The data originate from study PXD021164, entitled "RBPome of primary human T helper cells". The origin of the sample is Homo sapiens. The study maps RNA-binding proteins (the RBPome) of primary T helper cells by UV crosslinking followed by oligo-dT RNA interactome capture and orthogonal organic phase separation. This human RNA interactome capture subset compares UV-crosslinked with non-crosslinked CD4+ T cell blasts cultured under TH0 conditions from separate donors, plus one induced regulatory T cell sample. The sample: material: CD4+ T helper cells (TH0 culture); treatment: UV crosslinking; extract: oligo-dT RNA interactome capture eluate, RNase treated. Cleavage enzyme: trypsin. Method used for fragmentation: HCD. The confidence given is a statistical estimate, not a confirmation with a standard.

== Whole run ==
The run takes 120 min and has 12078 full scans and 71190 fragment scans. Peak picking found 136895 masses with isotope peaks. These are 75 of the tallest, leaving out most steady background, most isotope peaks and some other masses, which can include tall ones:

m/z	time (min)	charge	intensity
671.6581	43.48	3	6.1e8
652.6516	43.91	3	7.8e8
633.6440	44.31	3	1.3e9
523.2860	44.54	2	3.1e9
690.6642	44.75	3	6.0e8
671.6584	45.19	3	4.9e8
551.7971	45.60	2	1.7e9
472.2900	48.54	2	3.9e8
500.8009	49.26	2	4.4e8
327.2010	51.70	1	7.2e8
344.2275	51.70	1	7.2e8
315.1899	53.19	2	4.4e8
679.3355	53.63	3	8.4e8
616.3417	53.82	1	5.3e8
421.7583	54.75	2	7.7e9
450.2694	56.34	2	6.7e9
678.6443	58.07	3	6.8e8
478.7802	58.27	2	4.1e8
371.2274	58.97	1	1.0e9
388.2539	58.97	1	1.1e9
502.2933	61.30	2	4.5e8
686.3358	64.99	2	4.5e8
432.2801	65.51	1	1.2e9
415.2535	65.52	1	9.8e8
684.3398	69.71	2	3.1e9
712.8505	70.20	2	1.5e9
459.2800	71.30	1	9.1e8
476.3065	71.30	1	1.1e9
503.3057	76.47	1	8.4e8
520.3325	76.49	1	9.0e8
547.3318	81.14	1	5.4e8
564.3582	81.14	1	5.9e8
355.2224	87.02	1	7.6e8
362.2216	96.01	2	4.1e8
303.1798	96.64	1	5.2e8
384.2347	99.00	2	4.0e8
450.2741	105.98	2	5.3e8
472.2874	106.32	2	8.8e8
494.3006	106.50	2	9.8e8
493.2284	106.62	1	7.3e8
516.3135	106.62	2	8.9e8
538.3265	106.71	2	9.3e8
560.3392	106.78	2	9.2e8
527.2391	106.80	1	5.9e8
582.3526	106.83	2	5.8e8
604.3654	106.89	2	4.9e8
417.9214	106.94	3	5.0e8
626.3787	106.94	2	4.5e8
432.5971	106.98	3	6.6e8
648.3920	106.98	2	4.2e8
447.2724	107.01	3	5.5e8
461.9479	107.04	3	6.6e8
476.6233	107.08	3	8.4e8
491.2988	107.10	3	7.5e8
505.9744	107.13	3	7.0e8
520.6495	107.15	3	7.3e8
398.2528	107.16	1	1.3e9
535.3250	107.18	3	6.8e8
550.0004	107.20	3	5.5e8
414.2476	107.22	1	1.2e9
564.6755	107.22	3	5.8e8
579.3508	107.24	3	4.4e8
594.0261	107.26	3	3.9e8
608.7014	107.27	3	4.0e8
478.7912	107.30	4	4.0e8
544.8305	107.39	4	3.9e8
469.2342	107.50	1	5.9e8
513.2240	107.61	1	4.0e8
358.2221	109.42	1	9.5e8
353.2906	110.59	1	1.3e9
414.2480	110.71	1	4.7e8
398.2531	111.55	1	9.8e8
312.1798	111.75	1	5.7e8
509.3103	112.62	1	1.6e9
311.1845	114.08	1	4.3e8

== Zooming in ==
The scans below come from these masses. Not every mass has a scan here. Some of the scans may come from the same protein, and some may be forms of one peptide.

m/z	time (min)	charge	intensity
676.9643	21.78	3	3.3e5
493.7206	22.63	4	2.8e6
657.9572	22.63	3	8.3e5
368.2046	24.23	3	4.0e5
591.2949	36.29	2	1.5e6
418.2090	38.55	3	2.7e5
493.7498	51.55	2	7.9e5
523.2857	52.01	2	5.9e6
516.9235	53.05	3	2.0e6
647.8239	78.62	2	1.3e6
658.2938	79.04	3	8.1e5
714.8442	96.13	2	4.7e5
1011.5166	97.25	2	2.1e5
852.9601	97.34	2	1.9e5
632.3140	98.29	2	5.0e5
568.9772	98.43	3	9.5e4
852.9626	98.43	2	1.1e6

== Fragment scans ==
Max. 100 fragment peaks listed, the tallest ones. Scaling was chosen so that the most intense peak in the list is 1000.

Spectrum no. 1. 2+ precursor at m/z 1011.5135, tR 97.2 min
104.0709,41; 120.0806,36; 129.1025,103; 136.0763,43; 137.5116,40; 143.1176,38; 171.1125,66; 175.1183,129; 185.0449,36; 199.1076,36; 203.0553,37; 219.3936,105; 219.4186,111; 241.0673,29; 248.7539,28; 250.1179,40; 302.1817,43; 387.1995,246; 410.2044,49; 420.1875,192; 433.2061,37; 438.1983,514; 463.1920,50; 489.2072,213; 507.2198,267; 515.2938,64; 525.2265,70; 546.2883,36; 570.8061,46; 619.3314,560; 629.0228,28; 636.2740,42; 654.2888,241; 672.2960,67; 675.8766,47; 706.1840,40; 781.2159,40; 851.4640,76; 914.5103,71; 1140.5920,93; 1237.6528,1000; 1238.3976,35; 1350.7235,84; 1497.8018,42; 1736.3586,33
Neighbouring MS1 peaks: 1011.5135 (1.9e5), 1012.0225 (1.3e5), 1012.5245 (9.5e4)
Assigned peaks: 120.0806 (immonium F); 171.1125 (int(PT-CO)); 175.1183 (y(1)); 199.1076 (int(PT)); 387.1995 (y(3)); 410.2044 (a(5)); 420.1875 (b(5)-H2O); 433.2061 (int(PTSF)); 438.1983 (b(5)); 507.2198 (b(6)-H2O); 515.2938 (y(4)); 525.2265 (b(6)); 546.2883 (int(PTSFL)); 570.8061 (y(10)^2+); 619.3314 (y(11)^2+); 654.2888 (b(7)-H2O); 672.2960 (b(7)); 675.8766 (y(12)^2+); 914.5103 (y(8)); 1140.5920 (y(10)); 1237.6528 (y(11)); 1350.7235 (y(12)); 1497.8018 (y(13))
Candidate: Q(-nh3)GAPTSFLPPEASQLKPDR (confidence 70%)

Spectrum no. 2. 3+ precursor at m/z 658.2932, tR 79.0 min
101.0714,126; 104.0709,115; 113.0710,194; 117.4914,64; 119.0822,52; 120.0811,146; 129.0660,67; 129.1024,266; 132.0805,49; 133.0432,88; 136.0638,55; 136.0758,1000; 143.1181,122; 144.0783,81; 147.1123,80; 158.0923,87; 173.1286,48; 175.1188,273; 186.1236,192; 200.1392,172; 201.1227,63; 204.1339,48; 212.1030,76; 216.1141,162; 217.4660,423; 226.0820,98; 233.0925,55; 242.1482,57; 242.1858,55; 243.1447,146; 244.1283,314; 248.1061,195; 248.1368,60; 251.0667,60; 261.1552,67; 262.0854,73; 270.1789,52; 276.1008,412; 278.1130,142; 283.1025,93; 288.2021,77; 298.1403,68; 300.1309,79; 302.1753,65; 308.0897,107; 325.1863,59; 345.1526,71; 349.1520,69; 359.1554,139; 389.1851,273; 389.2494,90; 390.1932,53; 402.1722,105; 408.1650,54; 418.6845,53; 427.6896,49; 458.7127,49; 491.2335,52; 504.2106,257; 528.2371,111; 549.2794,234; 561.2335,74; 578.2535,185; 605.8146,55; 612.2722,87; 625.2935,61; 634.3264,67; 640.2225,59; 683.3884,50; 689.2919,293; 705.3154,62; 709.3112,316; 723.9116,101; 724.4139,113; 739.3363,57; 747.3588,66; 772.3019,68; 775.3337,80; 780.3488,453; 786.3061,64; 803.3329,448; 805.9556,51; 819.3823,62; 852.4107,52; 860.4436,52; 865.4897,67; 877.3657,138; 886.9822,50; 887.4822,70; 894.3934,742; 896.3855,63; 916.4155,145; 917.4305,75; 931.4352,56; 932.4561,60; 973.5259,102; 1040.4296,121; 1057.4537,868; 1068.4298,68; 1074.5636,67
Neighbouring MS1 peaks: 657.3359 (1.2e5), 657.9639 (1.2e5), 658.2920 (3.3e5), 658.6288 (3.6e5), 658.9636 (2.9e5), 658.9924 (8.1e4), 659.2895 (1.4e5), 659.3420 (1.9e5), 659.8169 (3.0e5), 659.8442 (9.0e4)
Assigned peaks: 101.0714 (immonium Q); 133.0432 (immonium C(cam)); 136.0758 (immonium Y); 158.0923 (y(1)-NH3); 175.1188 (y(1)); 186.1236 (y(3)-H2O^2+); 212.1030 (b(2)-CH4SO); 248.1061 (a(2)); 262.0854 (int(C(cam)T)); 276.1008 (b(2)); 278.1130 (int(YN)); 288.2021 (y(2)); 300.1309 (int(GQN)); 325.1863 (b(3)-CH4SO); 349.1520 (int(YNA)); 389.1851 (b(3)); 389.2494 (y(3)); 504.2106 (b(4)); 549.2794 (y(4)); 561.2335 (b(5)); 625.2935 (b(6)-CH4SO); 689.2919 (b(6)); 709.3112 (y(5)); 739.3363 (b(7)-CH4SO); 775.3337 (a(7)); 780.3488 (y(6)); 786.3061 (b(7)-NH3); 803.3329 (b(7)); 877.3657 (y(7)-NH3); 894.3934 (y(7)); 916.4155 (b(8)); 1040.4296 (y(8)-NH3); 1057.4537 (y(8))
Candidate: (cam)-M(ox)ALDGQNIYNAC(cam)C(cam)TLR (confidence 55%)

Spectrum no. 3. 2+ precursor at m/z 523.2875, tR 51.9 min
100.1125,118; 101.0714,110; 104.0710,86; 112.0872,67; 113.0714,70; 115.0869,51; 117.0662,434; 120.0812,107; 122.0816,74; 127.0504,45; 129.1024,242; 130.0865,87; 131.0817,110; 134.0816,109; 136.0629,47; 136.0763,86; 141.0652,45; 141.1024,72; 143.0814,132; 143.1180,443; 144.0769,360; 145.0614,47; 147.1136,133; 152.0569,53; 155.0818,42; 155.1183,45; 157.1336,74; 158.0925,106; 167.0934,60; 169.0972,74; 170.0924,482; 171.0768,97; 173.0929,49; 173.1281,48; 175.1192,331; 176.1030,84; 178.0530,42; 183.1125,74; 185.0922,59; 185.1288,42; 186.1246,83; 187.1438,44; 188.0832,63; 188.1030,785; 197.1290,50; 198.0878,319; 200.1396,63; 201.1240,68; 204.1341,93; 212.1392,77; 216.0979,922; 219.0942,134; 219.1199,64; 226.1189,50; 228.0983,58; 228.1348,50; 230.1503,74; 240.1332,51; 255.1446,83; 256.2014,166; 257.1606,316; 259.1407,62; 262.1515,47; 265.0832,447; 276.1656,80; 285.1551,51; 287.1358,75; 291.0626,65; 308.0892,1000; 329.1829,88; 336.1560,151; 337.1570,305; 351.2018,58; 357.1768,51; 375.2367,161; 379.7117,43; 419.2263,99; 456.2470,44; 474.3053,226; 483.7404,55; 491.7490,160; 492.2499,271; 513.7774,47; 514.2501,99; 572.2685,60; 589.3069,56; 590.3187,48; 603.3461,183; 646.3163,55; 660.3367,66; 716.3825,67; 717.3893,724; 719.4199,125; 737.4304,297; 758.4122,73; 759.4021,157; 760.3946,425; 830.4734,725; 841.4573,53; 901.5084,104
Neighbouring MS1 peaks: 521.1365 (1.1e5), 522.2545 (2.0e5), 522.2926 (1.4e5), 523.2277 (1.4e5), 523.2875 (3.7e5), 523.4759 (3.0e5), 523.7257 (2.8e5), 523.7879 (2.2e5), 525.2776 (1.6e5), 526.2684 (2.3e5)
Assigned peaks: 112.0872 (immonium R-NH3); 117.0662 (a(1)); 145.0614 (b(1)); 158.0925 (y(1)-NH3); 175.1192 (y(1)); 188.1030 (a(2)); 198.0878 (b(2)-H2O); 216.0979 (b(2)); 259.1407 (y(2)-NH3); 276.1656 (y(2)); 329.1829 (b(3)); 357.1768 (int(INE)); 375.2367 (y(3)); 456.2470 (int(INEV)); 474.3053 (y(4)); 572.2685 (b(5)); 603.3461 (y(5)); 717.3893 (y(6)); 830.4734 (y(7)); 901.5084 (y(8))
Candidate: (cam)-SAINEVVTR (confidence 85%)

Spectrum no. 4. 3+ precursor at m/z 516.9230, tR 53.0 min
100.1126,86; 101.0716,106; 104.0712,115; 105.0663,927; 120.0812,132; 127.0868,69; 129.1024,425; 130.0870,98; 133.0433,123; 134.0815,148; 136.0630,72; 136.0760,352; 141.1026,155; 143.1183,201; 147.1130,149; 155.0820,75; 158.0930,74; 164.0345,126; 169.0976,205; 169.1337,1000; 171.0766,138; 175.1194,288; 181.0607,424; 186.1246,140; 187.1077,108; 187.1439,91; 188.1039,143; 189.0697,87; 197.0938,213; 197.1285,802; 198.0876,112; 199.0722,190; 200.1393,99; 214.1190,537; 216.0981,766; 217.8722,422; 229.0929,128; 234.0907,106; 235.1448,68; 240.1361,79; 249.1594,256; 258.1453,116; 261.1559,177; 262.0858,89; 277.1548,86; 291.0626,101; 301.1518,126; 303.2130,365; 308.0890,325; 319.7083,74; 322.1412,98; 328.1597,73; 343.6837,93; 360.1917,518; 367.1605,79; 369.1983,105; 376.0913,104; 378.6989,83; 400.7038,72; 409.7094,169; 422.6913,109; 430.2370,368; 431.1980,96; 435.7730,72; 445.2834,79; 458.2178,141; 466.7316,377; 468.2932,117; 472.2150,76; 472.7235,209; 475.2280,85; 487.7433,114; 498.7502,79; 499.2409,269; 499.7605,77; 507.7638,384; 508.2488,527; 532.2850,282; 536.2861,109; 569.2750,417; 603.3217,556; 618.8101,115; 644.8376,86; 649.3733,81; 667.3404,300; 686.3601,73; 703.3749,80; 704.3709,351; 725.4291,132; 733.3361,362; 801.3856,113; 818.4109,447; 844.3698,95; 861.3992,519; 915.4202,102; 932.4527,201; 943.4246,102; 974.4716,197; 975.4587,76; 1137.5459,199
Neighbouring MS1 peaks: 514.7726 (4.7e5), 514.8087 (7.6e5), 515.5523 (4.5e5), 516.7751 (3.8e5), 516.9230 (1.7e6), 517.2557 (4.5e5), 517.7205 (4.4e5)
Assigned peaks: 101.0716 (immonium Q); 136.0760 (immonium Y); 158.0930 (y(1)-NH3); 175.1194 (y(1)); 188.1039 (a(2)); 198.0876 (b(2)-H2O); 199.0722 (b(2)-NH3); 216.0981 (b(2)); 360.1917 (int(PVY)); 369.1983 (y(2)); 422.6913 (y(6)-NH3^2+); 431.1980 (y(6)^2+); 487.7433 (y(7)^2+); 569.2750 (y(8)^2+); 618.8101 (y(9)^2+); 667.3404 (y(10)^2+); 733.3361 (y(5)); 844.3698 (y(6)-NH3); 861.3992 (y(6)); 974.4716 (y(7)); 1137.5459 (y(8))
Candidate: SQPVYIQYSNH(cam)R (confidence 90%)

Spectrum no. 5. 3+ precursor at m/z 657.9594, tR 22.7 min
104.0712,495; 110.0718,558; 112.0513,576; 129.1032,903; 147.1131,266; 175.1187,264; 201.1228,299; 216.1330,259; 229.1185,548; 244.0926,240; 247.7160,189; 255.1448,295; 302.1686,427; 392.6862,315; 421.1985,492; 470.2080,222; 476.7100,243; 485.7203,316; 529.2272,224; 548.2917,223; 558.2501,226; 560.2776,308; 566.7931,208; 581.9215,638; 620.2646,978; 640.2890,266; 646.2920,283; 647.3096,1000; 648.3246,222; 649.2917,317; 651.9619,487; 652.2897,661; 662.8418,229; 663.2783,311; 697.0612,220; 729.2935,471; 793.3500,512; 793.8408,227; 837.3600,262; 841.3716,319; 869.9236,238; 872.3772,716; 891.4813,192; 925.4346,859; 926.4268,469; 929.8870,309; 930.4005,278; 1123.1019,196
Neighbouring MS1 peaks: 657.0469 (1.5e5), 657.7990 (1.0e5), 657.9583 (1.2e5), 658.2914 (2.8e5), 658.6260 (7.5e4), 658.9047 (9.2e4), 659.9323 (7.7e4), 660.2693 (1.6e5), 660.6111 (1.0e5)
Assigned peaks: 110.0718 (immonium H); 175.1187 (y(1)); 201.1228 (a(2)); 216.1330 (int(SK)); 229.1185 (b(2)); 244.0926 (int(NE)); 255.1448 (y(2)-NH3); 392.6862 (y(7)^2+); 421.1985 (y(8)^2+); 476.7100 (y(9)-H2O^2+); 485.7203 (y(9)^2+); 560.2776 (y(5)); 581.9215 (y(16)^3+); 620.2646 (y(17)^3+); 647.3096 (y(6)); 651.9619 (parent-H2O^3+); 652.2897 (parent-NH3^3+); 663.2783 (b(12)^2+); 729.2935 (y(13)^2+); 793.3500 (y(14)^2+); 872.3772 (y(16)^2+); 929.8870 (y(17)^2+)
Candidate: IDASKNEEDEGHSNSSPR (confidence 99%)

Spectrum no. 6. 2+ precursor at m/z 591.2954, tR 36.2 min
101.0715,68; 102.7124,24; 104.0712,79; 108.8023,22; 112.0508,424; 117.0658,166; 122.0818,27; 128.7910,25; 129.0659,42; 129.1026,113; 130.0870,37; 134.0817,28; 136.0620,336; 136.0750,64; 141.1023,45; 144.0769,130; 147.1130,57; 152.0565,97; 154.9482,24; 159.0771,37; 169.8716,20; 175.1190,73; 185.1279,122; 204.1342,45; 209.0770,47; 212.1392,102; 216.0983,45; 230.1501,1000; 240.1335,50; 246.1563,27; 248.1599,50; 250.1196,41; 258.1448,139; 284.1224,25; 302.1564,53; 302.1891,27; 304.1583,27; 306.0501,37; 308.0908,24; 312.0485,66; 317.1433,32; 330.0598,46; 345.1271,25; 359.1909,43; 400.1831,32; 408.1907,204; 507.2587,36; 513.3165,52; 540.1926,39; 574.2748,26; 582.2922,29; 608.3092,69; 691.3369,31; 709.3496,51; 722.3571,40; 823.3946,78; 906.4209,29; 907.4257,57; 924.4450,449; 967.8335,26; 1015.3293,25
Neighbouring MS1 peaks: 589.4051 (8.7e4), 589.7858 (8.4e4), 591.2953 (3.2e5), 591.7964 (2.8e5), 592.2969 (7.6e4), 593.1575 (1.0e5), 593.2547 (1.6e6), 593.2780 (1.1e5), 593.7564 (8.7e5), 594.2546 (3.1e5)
Assigned peaks: 117.0658 (a(1)); 129.1026 (y(1)-H2O); 130.0870 (y(1)-NH3); 147.1130 (y(1)); 216.0983 (int(TN)); 230.1501 (a(2)); 240.1335 (b(2)-H2O); 248.1599 (y(2)); 258.1448 (b(2)); 317.1433 (int(TNT)); 359.1909 (b(3)); 408.1907 (y(3)); 507.2587 (y(4)); 574.2748 (b(5)); 582.2922 (parent-H2O^2+); 608.3092 (y(5)); 691.3369 (y(6)-H2O); 709.3496 (y(6)); 823.3946 (y(7)); 906.4209 (y(8)-H2O); 907.4257 (y(8)-NH3); 924.4450 (y(8))
Candidate: (cam)-SITNTTVC(cam)TK (confidence 65%)

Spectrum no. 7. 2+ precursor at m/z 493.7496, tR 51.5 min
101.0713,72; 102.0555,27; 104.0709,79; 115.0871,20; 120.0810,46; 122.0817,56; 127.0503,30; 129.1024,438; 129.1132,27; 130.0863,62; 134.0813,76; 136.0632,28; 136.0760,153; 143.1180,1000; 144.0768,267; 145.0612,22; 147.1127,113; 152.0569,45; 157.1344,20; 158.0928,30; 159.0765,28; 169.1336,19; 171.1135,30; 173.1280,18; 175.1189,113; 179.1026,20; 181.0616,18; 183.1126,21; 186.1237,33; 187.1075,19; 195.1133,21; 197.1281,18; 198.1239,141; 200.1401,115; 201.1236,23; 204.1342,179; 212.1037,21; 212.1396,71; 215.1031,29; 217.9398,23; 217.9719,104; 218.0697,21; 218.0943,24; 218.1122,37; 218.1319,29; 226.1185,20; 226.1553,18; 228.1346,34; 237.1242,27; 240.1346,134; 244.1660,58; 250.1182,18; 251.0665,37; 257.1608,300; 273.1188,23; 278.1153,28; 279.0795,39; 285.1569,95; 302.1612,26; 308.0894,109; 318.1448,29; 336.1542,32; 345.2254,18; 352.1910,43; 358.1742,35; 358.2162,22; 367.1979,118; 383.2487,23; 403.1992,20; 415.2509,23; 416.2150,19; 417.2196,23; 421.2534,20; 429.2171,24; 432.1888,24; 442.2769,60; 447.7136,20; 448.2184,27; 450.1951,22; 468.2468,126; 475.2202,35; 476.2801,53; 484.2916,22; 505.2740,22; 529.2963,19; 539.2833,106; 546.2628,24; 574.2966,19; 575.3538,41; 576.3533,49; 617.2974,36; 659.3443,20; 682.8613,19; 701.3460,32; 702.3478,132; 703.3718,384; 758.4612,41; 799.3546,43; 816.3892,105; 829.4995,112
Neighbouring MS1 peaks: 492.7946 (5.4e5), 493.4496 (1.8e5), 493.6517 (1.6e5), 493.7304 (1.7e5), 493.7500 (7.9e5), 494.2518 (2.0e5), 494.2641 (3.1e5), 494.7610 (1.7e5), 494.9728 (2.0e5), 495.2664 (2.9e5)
Assigned peaks: 129.1024 (y(1)-H2O); 130.0863 (y(1)-NH3); 136.0760 (immonium Y); 143.1180 (a(1)); 147.1127 (y(1)); 171.1135 (b(1)); 186.1237 (y(2)-H2O); 187.1075 (y(2)-NH3); 204.1342 (y(2)); 257.1608 (a(2)); 285.1569 (b(2)); 318.1448 (int(YAT-H2O)); 336.1542 (int(YAT)); 367.1979 (y(3)); 448.2184 (b(3)); 468.2468 (y(4)); 539.2833 (y(5)); 702.3478 (y(6)); 799.3546 (y(7)-NH3); 816.3892 (y(7))
Candidate: (cam)-LNYATYGK (confidence 90%)

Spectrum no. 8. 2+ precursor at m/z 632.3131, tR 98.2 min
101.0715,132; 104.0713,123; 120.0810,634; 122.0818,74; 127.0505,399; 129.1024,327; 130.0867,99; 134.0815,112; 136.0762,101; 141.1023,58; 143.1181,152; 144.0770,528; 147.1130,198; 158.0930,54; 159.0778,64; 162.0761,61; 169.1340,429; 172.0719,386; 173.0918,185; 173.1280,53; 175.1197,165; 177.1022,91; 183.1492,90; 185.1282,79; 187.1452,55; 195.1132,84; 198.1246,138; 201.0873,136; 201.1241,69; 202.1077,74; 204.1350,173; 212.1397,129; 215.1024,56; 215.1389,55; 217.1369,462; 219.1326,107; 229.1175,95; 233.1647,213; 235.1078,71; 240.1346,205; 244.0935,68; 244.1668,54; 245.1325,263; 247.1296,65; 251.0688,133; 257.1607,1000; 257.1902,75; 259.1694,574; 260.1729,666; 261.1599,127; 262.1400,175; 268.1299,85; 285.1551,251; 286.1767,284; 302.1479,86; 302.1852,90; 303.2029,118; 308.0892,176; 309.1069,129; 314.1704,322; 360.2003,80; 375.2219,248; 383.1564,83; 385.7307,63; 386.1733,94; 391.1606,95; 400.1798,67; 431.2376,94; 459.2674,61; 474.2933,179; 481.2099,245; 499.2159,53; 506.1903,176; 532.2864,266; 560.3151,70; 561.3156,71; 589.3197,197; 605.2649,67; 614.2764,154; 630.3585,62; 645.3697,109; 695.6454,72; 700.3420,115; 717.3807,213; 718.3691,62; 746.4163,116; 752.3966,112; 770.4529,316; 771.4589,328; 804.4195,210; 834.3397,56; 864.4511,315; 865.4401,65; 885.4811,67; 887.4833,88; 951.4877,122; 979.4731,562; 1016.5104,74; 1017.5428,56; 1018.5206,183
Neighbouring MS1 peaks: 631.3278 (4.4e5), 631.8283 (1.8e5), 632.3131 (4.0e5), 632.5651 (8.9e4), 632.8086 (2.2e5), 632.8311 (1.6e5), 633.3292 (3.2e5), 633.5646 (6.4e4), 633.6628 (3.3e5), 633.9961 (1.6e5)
Assigned peaks: 101.0715 (immonium Q); 120.0810 (immonium F); 129.1024 (y(1)-H2O); 130.0867 (y(1)-NH3); 144.0770 (a(1)); 147.1130 (y(1)); 172.0719 (b(1)); 257.1607 (a(2)); 262.1400 (y(2)); 268.1299 (b(2)-NH3); 285.1551 (b(2)); 375.2219 (y(3)); 383.1564 (b(3)-NH3); 391.1606 (int(DFQ)); 400.1798 (b(3)); 474.2933 (y(4)); 506.1903 (int(DFQD)); 589.3197 (y(5)); 717.3807 (y(6)); 864.4511 (y(7)); 979.4731 (y(8))
Candidate: (cam)-NLDFQDVLDK (confidence 80%)

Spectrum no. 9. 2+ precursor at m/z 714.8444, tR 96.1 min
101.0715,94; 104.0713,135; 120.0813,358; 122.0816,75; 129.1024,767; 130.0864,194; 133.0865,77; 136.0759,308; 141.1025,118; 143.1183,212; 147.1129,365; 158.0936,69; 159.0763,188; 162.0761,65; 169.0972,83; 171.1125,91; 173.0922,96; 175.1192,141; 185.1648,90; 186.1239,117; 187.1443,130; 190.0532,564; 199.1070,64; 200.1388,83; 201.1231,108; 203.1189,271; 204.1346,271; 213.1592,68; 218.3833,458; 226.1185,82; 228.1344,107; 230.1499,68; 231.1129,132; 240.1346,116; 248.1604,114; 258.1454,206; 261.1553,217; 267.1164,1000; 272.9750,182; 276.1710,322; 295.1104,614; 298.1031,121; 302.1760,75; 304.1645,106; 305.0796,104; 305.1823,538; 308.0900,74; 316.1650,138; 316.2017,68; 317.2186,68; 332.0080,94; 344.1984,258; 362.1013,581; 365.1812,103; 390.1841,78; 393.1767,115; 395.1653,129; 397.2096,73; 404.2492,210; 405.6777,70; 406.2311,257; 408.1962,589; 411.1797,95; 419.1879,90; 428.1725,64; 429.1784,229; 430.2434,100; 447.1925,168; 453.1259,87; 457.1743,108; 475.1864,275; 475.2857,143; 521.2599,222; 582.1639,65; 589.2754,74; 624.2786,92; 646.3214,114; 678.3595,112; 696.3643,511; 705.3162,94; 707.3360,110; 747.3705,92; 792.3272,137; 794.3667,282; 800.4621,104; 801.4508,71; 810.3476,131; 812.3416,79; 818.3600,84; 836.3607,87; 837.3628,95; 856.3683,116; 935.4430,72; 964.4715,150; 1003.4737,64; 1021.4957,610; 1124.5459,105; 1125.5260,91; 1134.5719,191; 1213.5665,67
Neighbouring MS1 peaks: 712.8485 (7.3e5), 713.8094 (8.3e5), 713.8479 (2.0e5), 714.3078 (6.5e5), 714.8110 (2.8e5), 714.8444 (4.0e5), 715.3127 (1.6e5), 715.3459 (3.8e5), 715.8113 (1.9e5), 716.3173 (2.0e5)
Assigned peaks: 120.0813 (immonium F); 129.1024 (y(1)-H2O); 130.0864 (y(1)-NH3); 147.1129 (y(1)); 228.1344 (int(IGG)); 230.1499 (y(2)-H2O); 231.1129 (b(2)-CH4SO); 240.1346 (int(GLS-H2O)); 248.1604 (y(2)); 258.1454 (int(GLS)); 267.1164 (a(2)); 295.1104 (b(2)); 344.1984 (b(3)-CH4SO); 390.1841 (b(3)-H2O); 408.1962 (b(3)); 521.2599 (y(4)); 707.3360 (y(5)); 794.3667 (y(6)); 964.4715 (y(8)); 1003.4737 (y(9)-H2O); 1021.4957 (y(9)); 1134.5719 (y(10))
Candidate: M(ox)FIGGLSWD(cam)TTK (confidence 25%)

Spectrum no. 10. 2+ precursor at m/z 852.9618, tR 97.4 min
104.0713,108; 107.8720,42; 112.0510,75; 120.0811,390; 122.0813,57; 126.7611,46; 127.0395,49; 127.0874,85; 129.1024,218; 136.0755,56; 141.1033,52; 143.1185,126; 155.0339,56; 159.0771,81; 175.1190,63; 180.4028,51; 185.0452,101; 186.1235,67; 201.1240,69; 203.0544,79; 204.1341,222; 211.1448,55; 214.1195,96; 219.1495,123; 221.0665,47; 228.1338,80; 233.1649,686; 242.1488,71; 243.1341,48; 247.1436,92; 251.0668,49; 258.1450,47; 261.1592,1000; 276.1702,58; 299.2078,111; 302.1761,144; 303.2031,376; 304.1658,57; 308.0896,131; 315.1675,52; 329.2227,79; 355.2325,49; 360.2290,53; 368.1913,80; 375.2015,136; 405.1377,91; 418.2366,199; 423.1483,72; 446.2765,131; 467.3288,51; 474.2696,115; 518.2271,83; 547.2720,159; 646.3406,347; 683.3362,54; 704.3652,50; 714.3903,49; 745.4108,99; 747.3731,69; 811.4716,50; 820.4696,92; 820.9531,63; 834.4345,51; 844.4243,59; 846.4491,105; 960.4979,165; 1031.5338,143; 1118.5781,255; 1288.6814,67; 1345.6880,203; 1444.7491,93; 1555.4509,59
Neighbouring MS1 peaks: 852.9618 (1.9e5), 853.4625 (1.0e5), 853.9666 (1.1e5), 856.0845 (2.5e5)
Assigned peaks: -
Candidate: unidentified

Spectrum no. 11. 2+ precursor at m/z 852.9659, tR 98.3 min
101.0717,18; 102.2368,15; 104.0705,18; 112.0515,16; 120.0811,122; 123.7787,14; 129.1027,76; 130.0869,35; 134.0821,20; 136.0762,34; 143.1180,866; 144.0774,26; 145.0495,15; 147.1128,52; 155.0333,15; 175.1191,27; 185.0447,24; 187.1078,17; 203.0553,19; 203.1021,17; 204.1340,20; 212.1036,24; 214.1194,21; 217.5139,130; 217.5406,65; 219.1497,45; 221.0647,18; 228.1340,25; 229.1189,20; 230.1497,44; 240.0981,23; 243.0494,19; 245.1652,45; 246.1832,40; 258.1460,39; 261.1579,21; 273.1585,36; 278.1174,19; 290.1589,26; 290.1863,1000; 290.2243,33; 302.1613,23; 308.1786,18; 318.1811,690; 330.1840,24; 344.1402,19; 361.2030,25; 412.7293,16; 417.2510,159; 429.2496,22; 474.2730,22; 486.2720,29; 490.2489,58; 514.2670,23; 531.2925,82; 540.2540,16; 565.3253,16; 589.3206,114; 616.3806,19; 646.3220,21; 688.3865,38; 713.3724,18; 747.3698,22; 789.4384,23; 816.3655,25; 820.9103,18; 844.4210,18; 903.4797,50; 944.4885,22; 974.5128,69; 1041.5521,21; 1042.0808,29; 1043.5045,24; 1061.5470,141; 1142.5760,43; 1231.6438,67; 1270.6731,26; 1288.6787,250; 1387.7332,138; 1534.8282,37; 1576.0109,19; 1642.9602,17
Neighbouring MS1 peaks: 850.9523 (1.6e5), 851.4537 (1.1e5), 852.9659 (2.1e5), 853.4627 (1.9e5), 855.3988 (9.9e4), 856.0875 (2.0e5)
Assigned peaks: 120.0811 (immonium F); 129.1027 (y(1)-H2O); 130.0869 (y(1)-NH3); 143.1180 (a(1)); 147.1128 (y(1)); 214.1194 (int(VGG)); 228.1340 (int(GGL)); 229.1189 (int(VE)); 246.1832 (y(2)); 258.1460 (int(GLS)); 290.1863 (a(2)); 318.1811 (b(2)); 361.2030 (y(3)); 417.2510 (b(3)); 474.2730 (b(4)); 490.2489 (y(4)); 531.2925 (b(5)); 589.3206 (y(5)); 688.3865 (y(6)); 789.4384 (y(7)); 903.4797 (y(8)); 974.5128 (y(9)); 1061.5470 (y(10)); 1231.6438 (y(12)); 1270.6731 (y(13)-H2O); 1288.6787 (y(13)); 1387.7332 (y(14)); 1534.8282 (y(15))
Candidate: (cam)-IFVGGLSANTVVEDVK (confidence 85%)

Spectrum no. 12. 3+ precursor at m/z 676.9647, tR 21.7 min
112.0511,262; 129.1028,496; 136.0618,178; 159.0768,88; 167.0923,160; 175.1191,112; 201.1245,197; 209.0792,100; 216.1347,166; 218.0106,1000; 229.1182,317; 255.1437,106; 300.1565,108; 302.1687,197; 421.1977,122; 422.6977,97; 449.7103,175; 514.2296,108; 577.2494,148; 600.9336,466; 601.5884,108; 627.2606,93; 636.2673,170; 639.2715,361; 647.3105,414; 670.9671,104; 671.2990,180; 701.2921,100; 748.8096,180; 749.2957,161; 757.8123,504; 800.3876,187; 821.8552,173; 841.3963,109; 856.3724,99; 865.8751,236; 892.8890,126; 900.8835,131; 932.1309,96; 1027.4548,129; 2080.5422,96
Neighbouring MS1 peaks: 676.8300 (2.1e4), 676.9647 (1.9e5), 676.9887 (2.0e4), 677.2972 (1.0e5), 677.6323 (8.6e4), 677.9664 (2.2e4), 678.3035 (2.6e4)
Compared with scan 5, the neutral mass is about 57.02 Da heavier. The peaks in common include that scan's b(2), y(1) and y(6). Moved by the same mass, divided by the ion's charge: scan 5's y(7)^2+ to 421.1977, y(8)^2+ to 449.7103, y(9)^2+ to 514.2296, y(13)^2+ to 757.8123, y(14)^2+ to 821.8552.
Assigned peaks: 159.0768 (int(AS)); 175.1191 (y(1)); 201.1245 (a(2)); 216.1347 (int(SK)); 229.1182 (b(2)); 255.1437 (y(2)-NH3); 300.1565 (b(3)); 421.1977 (y(7)^2+); 449.7103 (y(8)^2+); 514.2296 (y(9)^2+); 577.2494 (y(15)^3+); 600.9336 (y(16)^3+); 627.2606 (y(11)-H2O^2+); 636.2673 (y(11)^2+); 639.2715 (y(17)^3+); 647.3105 (y(6)); 670.9671 (parent-H2O^3+); 671.2990 (parent-NH3^3+); 748.8096 (y(13)-H2O^2+); 749.2957 (y(13)-NH3^2+); 757.8123 (y(13)^2+); 821.8552 (y(14)^2+); 841.3963 (y(7)); 856.3724 (y(15)-H2O^2+); 900.8835 (y(16)^2+); 1027.4548 (y(9))
Candidate: IDASKNEEDEGH(cam)SNSSPR (confidence 70%)

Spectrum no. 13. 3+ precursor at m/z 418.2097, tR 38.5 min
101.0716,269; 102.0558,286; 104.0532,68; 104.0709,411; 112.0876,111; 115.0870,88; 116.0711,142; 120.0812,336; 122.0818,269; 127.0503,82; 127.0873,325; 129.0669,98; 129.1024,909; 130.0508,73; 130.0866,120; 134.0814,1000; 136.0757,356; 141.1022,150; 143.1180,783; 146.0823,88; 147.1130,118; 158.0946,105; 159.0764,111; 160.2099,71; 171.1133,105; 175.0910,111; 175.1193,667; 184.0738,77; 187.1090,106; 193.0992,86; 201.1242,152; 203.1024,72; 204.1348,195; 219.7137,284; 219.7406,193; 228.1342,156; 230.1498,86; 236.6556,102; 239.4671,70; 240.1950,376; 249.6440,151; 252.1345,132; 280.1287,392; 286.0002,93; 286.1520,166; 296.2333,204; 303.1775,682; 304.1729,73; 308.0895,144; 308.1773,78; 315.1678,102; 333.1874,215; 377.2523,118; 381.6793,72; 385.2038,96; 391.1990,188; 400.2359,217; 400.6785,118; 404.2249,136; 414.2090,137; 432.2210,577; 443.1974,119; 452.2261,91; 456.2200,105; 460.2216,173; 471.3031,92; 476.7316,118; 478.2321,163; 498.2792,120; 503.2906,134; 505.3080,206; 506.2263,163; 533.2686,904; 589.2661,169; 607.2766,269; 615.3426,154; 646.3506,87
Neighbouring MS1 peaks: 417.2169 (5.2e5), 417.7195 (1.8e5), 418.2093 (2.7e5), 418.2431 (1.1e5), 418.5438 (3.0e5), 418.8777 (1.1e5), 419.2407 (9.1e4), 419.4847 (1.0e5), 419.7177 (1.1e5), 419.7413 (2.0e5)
Assigned peaks: 101.0716 (immonium Q); 102.0558 (immonium E); 112.0876 (immonium R-NH3); 136.0757 (immonium Y); 158.0946 (y(1)-NH3); 159.0764 (a(1)); 175.1193 (y(1)); 286.1520 (y(2)-NH3); 303.1775 (y(2)); 315.1678 (b(2)); 414.2090 (y(3)-H2O); 432.2210 (y(3)); 460.2216 (b(3)-H2O); 478.2321 (b(3)); 533.2686 (y(4)); 589.2661 (b(4)-H2O); 607.2766 (b(4)); 646.3506 (y(5))
Candidate: (cam)-EKYEITEQR (confidence 40%) or E(cam)KYEITEQR (confidence 30%) or EK(cam)YEITEQR (confidence 5%)
Positional isomers that this scan does not fully resolve.

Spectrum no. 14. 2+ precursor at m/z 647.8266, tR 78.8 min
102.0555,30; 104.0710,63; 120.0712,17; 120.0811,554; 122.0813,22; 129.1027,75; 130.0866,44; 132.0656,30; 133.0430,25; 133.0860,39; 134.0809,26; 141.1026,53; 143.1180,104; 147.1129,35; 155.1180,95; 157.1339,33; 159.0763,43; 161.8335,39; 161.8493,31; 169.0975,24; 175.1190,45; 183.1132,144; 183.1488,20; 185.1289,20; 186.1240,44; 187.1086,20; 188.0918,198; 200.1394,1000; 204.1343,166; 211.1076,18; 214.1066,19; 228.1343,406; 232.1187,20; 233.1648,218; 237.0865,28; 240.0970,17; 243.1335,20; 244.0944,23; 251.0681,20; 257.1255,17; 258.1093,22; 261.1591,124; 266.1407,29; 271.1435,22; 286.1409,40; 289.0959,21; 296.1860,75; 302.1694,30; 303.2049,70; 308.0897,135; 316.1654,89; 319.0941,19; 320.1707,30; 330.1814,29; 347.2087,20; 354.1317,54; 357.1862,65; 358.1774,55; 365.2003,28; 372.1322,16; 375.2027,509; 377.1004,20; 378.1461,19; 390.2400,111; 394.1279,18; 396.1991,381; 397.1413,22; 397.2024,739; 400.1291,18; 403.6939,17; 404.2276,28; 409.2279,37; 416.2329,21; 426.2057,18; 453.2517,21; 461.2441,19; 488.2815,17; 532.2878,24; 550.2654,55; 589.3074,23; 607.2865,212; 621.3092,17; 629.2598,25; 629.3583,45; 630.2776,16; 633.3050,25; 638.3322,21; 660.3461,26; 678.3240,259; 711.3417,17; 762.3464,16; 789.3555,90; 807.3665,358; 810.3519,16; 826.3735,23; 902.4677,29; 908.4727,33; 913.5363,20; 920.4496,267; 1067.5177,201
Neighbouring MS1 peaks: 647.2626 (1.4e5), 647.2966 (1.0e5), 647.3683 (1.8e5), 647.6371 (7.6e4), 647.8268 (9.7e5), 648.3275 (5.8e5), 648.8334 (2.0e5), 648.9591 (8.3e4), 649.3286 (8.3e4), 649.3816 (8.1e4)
Assigned peaks: -
Candidate: unidentified

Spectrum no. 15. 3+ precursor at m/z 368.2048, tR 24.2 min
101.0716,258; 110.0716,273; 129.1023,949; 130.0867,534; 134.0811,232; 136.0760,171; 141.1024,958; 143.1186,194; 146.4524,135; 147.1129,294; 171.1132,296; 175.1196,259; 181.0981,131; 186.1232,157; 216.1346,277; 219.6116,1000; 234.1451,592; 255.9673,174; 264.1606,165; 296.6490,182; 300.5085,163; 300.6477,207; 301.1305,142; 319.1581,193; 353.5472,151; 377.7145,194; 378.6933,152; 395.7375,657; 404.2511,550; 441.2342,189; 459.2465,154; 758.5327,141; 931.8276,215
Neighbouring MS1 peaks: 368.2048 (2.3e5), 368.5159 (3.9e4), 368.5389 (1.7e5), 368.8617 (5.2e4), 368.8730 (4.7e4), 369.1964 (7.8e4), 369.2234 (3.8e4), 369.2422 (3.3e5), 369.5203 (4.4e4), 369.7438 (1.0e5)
Assigned peaks: 110.0716 (immonium H); 129.1023 (y(1)-H2O); 130.0867 (y(1)-NH3); 136.0760 (immonium Y); 147.1129 (y(1)); 186.1232 (b(1)); 216.1346 (y(2)-H2O); 234.1451 (y(2)); 300.6477 (b(4)^2+); 377.7145 (y(7)^2+); 378.6933 (b(6)^2+); 404.2511 (y(4)); 459.2465 (y(8)^2+)
Candidate: (cam)-KYHNVGLSK (confidence 70%) or K(cam)YHNVGLSK (confidence 20%)
Positional isomers that this scan does not fully resolve.

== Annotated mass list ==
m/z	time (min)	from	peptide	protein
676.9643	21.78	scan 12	IDASKNEEDEGH(cam)SNSSPR (uncertain)	HNRNPD, if the peptide is right
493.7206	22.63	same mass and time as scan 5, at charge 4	IDASKNEEDEGHSNSSPR	HNRNPD
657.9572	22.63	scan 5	IDASKNEEDEGHSNSSPR	HNRNPD
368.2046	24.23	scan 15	(cam)-KYHNVGLSK (site uncertain)	HNRNPD
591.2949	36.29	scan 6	(cam)-SITNTTVC(cam)TK (uncertain)	SF1, if the peptide is right
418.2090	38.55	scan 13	(cam)-EKYEITEQR (only a guess)	RPL6, if the peptide is right
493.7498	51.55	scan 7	(cam)-LNYATYGK	TRNAU1AP
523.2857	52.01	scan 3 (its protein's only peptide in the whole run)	(cam)-SAINEVVTR	RPL31 (rests on one peptide)
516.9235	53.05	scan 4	SQPVYIQYSNH(cam)R	PTBP3
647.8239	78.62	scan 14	unknown	-
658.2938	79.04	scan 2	(cam)-M(ox)ALDGQNIYNAC(cam)C(cam)TLR (uncertain)	PTBP3, if the peptide is right
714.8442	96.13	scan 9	M(ox)FIGGLSWD(cam)TTK (only a guess)	HNRNPD, if the peptide is right
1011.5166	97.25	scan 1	Q(-nh3)GAPTSFLPPEASQLKPDR (uncertain)	HNRNPUL1, if the peptide is right
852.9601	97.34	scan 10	unknown	-
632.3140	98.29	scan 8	(cam)-NLDFQDVLDK (uncertain)	RTCB, if the peptide is right
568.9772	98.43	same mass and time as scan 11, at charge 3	(cam)-IFVGGLSANTVVEDVK	MSI2
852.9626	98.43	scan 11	(cam)-IFVGGLSANTVVEDVK	MSI2

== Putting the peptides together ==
- Scans 5 and 15: 2 peptides of Heterogeneous nuclear ribonucleoprotein D0 (HNRNPD, Q14103). These scans cover residues 68-85 and 243-251 of its 355 residues. Scans 9 and 12 may belong here too.